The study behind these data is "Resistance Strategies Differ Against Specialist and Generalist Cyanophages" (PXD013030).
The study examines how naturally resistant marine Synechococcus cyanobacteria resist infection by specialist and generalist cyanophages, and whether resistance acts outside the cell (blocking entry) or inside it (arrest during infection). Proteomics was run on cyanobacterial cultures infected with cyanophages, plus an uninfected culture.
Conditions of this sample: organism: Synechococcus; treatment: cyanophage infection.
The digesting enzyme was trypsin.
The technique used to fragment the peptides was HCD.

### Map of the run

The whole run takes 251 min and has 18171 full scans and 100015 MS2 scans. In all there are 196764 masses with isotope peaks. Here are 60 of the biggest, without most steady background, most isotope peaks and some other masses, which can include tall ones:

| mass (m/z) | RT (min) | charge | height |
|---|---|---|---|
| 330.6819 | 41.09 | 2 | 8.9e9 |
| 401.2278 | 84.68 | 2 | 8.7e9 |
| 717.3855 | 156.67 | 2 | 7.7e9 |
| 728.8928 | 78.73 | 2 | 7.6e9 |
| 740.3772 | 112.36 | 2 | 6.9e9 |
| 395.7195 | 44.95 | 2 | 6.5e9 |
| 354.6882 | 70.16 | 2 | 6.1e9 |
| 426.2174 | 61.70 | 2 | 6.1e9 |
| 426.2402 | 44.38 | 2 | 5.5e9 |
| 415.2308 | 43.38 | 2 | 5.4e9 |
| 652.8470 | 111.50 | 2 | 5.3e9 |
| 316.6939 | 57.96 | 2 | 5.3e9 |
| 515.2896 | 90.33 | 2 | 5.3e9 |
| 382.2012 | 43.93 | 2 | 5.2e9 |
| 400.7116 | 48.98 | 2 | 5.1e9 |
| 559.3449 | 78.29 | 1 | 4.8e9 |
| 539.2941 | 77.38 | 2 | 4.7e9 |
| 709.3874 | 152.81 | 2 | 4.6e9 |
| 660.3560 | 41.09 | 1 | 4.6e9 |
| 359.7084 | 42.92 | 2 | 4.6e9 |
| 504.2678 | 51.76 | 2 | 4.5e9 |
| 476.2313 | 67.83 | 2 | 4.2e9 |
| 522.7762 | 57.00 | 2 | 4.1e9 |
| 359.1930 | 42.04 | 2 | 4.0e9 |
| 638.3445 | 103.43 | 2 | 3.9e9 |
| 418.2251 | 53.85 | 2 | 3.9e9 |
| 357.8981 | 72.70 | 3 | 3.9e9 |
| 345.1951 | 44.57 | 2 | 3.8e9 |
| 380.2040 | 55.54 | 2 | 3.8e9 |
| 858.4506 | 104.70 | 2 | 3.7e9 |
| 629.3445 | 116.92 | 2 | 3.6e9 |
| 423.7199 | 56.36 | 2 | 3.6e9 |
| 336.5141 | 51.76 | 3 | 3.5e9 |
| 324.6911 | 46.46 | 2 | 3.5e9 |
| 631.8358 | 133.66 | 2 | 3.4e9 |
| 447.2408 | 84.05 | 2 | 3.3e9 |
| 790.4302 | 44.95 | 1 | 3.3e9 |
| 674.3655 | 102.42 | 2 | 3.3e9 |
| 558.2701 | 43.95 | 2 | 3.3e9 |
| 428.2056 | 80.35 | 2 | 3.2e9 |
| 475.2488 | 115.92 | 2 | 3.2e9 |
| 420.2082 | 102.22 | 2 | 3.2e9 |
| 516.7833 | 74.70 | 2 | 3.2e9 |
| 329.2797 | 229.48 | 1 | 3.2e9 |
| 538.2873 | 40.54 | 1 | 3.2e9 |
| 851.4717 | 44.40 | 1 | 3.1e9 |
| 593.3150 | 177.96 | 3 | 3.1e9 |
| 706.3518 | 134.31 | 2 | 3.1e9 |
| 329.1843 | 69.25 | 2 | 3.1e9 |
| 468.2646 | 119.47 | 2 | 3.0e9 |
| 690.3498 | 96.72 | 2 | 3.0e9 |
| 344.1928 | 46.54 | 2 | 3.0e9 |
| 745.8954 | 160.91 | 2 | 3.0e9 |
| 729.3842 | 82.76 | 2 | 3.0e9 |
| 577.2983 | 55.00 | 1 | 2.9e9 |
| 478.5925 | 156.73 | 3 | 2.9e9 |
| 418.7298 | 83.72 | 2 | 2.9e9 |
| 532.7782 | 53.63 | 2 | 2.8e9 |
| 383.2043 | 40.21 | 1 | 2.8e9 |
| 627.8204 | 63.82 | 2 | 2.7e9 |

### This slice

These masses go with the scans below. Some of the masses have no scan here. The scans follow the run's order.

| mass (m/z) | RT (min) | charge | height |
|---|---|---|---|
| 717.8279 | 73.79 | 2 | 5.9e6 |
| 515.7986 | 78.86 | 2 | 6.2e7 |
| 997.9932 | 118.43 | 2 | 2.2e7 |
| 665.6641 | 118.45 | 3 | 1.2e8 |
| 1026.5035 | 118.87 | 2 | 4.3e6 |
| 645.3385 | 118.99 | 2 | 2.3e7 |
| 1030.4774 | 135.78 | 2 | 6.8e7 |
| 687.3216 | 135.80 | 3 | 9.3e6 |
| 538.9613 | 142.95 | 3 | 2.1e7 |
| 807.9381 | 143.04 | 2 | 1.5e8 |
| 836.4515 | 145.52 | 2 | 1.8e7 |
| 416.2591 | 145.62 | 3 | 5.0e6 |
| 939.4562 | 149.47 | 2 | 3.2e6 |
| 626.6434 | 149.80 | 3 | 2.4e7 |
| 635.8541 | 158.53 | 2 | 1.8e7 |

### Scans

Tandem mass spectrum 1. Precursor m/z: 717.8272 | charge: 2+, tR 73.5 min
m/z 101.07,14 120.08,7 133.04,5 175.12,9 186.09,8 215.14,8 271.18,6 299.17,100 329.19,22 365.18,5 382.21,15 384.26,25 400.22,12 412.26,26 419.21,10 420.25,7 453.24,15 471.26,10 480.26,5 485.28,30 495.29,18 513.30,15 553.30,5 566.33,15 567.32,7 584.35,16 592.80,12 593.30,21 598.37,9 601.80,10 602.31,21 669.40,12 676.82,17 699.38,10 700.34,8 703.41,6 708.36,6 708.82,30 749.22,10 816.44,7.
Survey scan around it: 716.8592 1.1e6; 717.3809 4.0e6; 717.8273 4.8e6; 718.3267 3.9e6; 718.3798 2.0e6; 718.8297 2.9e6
Interpretation: QSC[Carbamidomethyl]DQM[Oxidation]AIGVGPR, confident
Fragment assignments: 101.07 (a(1)); 133.04 (Imm-C(cam)); 175.12 (y(1)); 329.19 (y(3)); 485.28 (y(5)); 598.37 (y(6)); 669.40 (y(7)); 708.82 (parent-H2O 2+); 749.22 (b(6)-NH3); 816.44 (y(8))

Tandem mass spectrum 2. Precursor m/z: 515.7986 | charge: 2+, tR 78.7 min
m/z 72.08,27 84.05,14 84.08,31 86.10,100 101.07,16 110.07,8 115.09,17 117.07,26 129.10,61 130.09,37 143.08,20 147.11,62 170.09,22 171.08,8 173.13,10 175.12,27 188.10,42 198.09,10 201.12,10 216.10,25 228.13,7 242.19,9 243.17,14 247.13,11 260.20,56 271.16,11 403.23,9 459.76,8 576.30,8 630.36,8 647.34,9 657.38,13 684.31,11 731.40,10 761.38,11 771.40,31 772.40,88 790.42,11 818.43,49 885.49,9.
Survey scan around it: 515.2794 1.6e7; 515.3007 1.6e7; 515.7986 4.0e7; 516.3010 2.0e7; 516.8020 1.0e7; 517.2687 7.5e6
Interpretation: not identified

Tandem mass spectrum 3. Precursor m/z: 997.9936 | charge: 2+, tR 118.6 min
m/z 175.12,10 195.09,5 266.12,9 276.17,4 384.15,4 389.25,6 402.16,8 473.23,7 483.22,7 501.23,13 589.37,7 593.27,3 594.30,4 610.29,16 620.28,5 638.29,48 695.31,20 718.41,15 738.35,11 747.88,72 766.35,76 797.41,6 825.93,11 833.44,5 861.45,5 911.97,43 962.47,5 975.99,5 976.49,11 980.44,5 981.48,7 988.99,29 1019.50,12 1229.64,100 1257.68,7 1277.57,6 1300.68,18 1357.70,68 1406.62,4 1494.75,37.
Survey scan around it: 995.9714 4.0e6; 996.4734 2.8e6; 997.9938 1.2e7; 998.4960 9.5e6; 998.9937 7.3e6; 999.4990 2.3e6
Interpretation: GDTAGVHGAPLGEDETVLTR, confident
Fragment assignments: 175.12 (y(1)); 195.09 (int(HG)); 266.12 (int(HGA)); 276.17 (y(2)); 384.15 (b(5)-H2O); 389.25 (y(3)); 402.16 (b(5)); 473.23 (a(6)); 483.22 (b(6)-H2O); 501.23 (b(6)); 589.37 (y(5)); 610.29 (a(7)); 620.28 (b(7)-H2O); 638.29 (b(7)); 695.31 (b(8)); 718.41 (y(6)); 738.35 (a(9)); 747.88 (y(14) 2+); 766.35 (b(9)); 797.41 (y(15) 2+); 825.93 (y(16) 2+); 833.44 (y(7)); 861.45 (y(17) 2+); 911.97 (y(18) 2+); 962.47 (y(8)); 976.49 (b(11)); 988.99 (parent-H2O 2+); 1019.50 (y(9)); 1229.64 (y(11)); 1277.57 (b(14)); 1300.68 (y(12)); 1357.70 (y(13)); 1406.62 (b(15)); 1494.75 (y(14))

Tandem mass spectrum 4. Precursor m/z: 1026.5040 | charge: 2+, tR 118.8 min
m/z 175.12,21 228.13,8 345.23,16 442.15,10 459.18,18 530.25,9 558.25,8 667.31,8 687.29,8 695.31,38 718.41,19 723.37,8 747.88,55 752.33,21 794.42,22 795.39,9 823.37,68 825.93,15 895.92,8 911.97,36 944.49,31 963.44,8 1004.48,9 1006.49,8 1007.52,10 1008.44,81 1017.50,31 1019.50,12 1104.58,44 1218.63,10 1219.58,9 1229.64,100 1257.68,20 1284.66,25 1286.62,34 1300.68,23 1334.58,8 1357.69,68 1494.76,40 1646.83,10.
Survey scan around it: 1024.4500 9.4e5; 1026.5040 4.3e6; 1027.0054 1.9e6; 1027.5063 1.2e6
Interpretation: GD[Carbamidomethyl]TAGVHGAPLGEDETVLTR, possible; or [Carbamidomethyl]-GDTAGVHGAPLGEDETVLTR, unlikely
Fragment assignments (first sequence): 175.12 (y(1)); 228.13 (int(AGV)); 459.18 (b(5)); 558.25 (b(6)); 695.31 (b(7)); 718.41 (y(6)); 747.88 (y(14) 2+); 752.33 (b(8)); 823.37 (b(9)); 825.93 (y(16) 2+); 911.97 (y(18) 2+); 1017.50 (parent-H2O 2+); 1019.50 (y(9)); 1229.64 (y(11)); 1300.68 (y(12)); 1357.69 (y(13)); 1494.76 (y(14))

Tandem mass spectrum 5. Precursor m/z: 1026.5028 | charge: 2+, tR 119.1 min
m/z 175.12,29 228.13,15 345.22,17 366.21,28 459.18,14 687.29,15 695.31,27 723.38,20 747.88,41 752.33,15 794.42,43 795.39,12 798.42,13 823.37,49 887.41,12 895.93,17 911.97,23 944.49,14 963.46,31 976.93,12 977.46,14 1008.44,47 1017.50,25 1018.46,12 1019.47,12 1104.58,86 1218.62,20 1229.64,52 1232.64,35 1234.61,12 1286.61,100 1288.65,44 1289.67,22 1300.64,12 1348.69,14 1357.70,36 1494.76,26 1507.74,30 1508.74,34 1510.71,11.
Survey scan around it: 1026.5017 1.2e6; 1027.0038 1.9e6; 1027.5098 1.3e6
Interpretation: GD[Carbamidomethyl]TAGVHGAPLGEDETVLTR, unlikely; or [Carbamidomethyl]-GDTAGVHGAPLGEDETVLTR, unlikely
Fragment assignments (first sequence): 175.12 (y(1)); 228.13 (int(AGV)); 459.18 (b(5)); 695.31 (b(7)); 747.88 (y(14) 2+); 752.33 (b(8)); 823.37 (b(9)); 911.97 (y(18) 2+); 1017.50 (parent-H2O 2+); 1229.64 (y(11)); 1357.70 (y(13)); 1494.76 (y(14))

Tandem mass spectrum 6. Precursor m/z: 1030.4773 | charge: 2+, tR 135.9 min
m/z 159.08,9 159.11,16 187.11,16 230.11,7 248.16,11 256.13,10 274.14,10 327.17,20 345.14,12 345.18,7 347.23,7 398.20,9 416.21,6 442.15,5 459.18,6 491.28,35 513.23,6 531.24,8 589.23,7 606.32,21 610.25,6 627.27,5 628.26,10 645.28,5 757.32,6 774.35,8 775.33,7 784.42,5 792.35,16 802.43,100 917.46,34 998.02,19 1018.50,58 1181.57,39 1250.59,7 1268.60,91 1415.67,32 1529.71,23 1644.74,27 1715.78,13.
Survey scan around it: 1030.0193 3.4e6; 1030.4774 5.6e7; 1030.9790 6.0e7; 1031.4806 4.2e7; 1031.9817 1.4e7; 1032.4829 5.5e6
Interpretation: SVSAADNFSYTDPVDGSVTK, confident
Fragment assignments: 159.08 (int(SA)); 159.11 (a(2)); 187.11 (b(2)); 230.11 (int(SAA)); 248.16 (y(2)); 256.13 (b(3)-H2O); 274.14 (b(3)); 327.17 (b(4)-H2O); 345.14 (int(SAAD)); 345.18 (b(4)); 347.23 (y(3)); 398.20 (b(5)-H2O); 416.21 (b(5)); 491.28 (y(5)); 513.23 (b(6)-H2O); 531.24 (b(6)); 627.27 (b(7)-H2O); 628.26 (b(7)-NH3); 645.28 (b(7)); 774.35 (b(8)-H2O); 775.33 (b(8)-NH3); 784.42 (y(8)-H2O); 792.35 (b(8)); 802.43 (y(8)); 917.46 (y(9)); 1018.50 (y(10)); 1181.57 (y(11)); 1250.59 (y(12)-H2O); 1268.60 (y(12)); 1415.67 (y(13)); 1529.71 (y(14)); 1644.74 (y(15)); 1715.78 (y(16))

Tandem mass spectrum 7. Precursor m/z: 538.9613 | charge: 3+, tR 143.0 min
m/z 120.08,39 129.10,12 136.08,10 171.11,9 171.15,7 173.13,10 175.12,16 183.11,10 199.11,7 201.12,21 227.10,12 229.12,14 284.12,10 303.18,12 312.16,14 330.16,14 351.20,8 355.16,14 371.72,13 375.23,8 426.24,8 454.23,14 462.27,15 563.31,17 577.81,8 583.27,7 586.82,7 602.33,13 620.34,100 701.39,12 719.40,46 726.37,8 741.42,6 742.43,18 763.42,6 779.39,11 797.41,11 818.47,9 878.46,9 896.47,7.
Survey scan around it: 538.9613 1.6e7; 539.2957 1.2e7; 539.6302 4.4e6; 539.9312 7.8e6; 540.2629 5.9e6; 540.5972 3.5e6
Interpretation: LDTLPEGAVVGTSSLR, confident
Fragment assignments: 171.11 (int(AV)); 175.12 (y(1)); 199.11 (int(PE-CO)); 201.12 (a(2)); 227.10 (int(PE)); 229.12 (b(2)); 284.12 (int(PEG)); 312.16 (b(3)-H2O); 330.16 (b(3)); 351.20 (y(7)-H2O 2+); 355.16 (int(PEGA)); 375.23 (y(3)); 454.23 (int(PEGAV)); 462.27 (y(4)); 563.31 (y(5)); 577.81 (y(12)-H2O 2+); 586.82 (y(12) 2+); 602.33 (y(6)-H2O); 620.34 (y(6)); 701.39 (y(7)-H2O); 719.40 (y(7)); 726.37 (b(7)); 779.39 (b(8)-H2O); 797.41 (b(8)); 818.47 (y(8)); 878.46 (b(9)-H2O); 896.47 (b(9))

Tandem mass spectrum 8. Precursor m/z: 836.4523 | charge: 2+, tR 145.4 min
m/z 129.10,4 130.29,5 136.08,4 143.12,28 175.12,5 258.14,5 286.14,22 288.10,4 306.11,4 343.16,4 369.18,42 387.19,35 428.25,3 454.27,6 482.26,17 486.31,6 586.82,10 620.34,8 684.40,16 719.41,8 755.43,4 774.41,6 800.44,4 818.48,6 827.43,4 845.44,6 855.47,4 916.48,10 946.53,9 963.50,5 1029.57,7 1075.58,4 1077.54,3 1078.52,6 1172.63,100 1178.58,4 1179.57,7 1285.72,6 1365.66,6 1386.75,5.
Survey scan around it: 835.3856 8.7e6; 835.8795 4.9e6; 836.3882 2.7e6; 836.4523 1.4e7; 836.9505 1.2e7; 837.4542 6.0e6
Against scan 7, the neutral mass is about 57.03 Da heavier. Recurring here: scan 7's y(1), y(6), y(7), y(8) and y(12) 2+. Shifted by that mass: scan 7's b(2) to 286.14, b(3) to 387.19.
Interpretation: [Carbamidomethyl]-LDTLPEGAVVGTSSLR, likely
Fragment assignments: 143.12 (a(1)); 175.12 (y(1)); 258.14 (a(2)); 286.14 (b(2)); 369.18 (b(3)-H2O); 387.19 (b(3)); 482.26 (b(4)-H2O); 586.82 (y(12) 2+); 620.34 (y(6)); 719.41 (y(7)); 818.48 (y(8)); 827.43 (parent-H2O 2+); 946.53 (y(10)); 1075.58 (y(11)); 1172.63 (y(12)); 1285.72 (y(13)); 1386.75 (y(14))

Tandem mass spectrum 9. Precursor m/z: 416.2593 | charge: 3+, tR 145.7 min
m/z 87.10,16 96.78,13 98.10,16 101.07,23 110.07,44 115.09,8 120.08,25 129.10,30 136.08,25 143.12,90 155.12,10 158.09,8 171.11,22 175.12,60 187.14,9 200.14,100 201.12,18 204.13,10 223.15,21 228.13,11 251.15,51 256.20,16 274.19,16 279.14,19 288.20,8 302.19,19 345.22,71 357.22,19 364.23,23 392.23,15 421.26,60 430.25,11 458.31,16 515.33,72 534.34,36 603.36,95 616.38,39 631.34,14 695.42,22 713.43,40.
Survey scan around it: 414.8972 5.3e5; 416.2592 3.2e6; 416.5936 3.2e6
Interpretation: [Carbamidomethyl]-ILHIPTGLAVR, probable
Fragment assignments: 110.07 (Imm-H); 143.12 (a(1)); 158.09 (y(1)-NH3); 171.11 (b(1)); 175.12 (y(1)); 223.15 (int(LH-CO)); 251.15 (int(LH)); 256.20 (a(2)); 274.19 (y(2)); 345.22 (y(3)); 357.22 (y(7) 2+); 364.23 (int(LHI)); 421.26 (b(3)); 458.31 (y(4)); 515.33 (y(5)); 534.34 (b(4)); 616.38 (y(6)); 695.42 (y(7)-H2O); 713.43 (y(7))

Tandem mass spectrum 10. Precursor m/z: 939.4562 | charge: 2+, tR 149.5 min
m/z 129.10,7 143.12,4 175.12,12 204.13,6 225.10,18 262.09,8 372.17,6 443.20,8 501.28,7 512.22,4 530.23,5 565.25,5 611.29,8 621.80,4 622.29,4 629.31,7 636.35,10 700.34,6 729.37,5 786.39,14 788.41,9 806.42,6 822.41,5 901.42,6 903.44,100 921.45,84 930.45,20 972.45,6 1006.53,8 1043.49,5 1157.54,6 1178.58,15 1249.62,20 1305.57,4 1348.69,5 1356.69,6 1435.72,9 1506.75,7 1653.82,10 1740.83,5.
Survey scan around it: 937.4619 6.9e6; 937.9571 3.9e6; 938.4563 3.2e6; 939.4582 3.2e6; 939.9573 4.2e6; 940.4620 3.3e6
Interpretation: HSFASVAGDALADQVYAR, probable
Fragment assignments: 175.12 (y(1)); 225.10 (b(2)); 372.17 (b(3)); 443.20 (b(4)); 512.22 (b(5)-H2O); 530.23 (b(5)); 611.29 (b(6)-H2O); 621.80 (b(13) 2+); 629.31 (b(6)); 636.35 (y(5)); 700.34 (b(7)); 822.41 (y(7)); 930.45 (parent-H2O 2+); 1006.53 (y(9)); 1178.58 (y(11)); 1249.62 (y(12)); 1348.69 (y(13)); 1435.72 (y(14)); 1506.75 (y(15)); 1653.82 (y(16))

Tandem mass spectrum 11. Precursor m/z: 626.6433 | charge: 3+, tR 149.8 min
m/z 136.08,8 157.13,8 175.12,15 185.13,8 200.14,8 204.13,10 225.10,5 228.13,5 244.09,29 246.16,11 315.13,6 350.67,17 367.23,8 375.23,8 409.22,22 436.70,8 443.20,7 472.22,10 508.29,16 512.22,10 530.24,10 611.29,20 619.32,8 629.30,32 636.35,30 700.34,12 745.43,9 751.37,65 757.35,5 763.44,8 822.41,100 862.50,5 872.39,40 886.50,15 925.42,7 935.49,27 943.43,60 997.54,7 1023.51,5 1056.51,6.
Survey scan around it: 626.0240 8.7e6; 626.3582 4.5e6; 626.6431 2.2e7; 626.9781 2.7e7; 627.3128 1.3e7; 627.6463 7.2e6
Same neutral mass as scan 10, at another charge and at about the same time. Shared peaks include scan 10's b(2), b(4), b(5), b(6), b(7), y(1), y(5) and y(7).
Interpretation: HSFASVAGDALADQVYAR, confident
Fragment assignments: 136.08 (Imm-Y); 157.13 (int(AL-CO)); 175.12 (y(1)); 185.13 (int(AL)); 200.14 (int(QV-CO)); 225.10 (b(2)); 228.13 (int(QV)); 244.09 (int(DQ)); 246.16 (y(2)); 350.67 (b(7) 2+); 409.22 (y(3)); 436.70 (b(9) 2+); 443.20 (b(4)); 472.22 (b(10) 2+); 508.29 (y(4)); 512.22 (b(5)-H2O); 530.24 (b(5)); 611.29 (b(6)-H2O); 619.32 (y(5)-NH3); 629.30 (b(6)); 636.35 (y(5)); 700.34 (b(7)); 751.37 (y(6)); 822.41 (y(7)); 872.39 (b(9)); 925.42 (b(10)-H2O); 935.49 (y(8)); 943.43 (b(10)); 1056.51 (b(11))

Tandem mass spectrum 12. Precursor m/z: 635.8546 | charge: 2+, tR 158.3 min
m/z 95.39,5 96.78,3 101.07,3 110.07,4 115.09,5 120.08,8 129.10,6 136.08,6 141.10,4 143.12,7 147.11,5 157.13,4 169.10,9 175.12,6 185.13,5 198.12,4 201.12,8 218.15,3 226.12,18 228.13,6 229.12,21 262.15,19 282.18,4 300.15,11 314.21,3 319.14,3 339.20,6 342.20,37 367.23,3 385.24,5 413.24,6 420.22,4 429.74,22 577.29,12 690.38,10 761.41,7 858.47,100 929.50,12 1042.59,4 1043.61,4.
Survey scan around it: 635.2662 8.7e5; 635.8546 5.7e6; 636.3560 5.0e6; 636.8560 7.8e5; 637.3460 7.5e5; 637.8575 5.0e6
Interpretation: LDLAPALSIDSR, confident
Fragment assignments: 141.10 (int(AP-CO)); 157.13 (int(LA-CO)); 169.10 (int(AP)); 175.12 (y(1)); 185.13 (int(LA)); 201.12 (a(2)); 229.12 (b(2)); 262.15 (y(2)); 282.18 (int(LAP)); 300.15 (int(DLA)); 314.21 (a(3)); 342.20 (b(3)); 385.24 (a(4)); 413.24 (b(4)); 429.74 (y(8) 2+); 577.29 (y(5)); 690.38 (y(6)); 761.41 (y(7)); 858.47 (y(8)); 929.50 (y(9)); 1042.59 (y(10))

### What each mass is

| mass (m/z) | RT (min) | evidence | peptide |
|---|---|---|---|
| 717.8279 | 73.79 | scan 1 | QSC[Carbamidomethyl]DQM[Oxidation]AIGVGPR |
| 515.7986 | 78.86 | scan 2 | no label |
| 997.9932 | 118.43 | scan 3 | GDTAGVHGAPLGEDETVLTR |
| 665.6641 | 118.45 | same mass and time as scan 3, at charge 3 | GDTAGVHGAPLGEDETVLTR |
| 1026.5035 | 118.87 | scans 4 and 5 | GD[Carbamidomethyl]TAGVHGAPLGEDETVLTR (only a guess) |
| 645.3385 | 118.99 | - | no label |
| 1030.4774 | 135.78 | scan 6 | SVSAADNFSYTDPVDGSVTK |
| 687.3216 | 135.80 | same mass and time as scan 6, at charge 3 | SVSAADNFSYTDPVDGSVTK |
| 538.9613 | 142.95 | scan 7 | LDTLPEGAVVGTSSLR |
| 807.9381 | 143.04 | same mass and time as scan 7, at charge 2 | LDTLPEGAVVGTSSLR |
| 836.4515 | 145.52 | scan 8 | [Carbamidomethyl]-LDTLPEGAVVGTSSLR (uncertain) |
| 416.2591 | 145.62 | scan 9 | [Carbamidomethyl]-ILHIPTGLAVR |
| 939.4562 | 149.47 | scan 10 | HSFASVAGDALADQVYAR |
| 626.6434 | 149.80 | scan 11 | HSFASVAGDALADQVYAR |
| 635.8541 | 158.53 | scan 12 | LDLAPALSIDSR |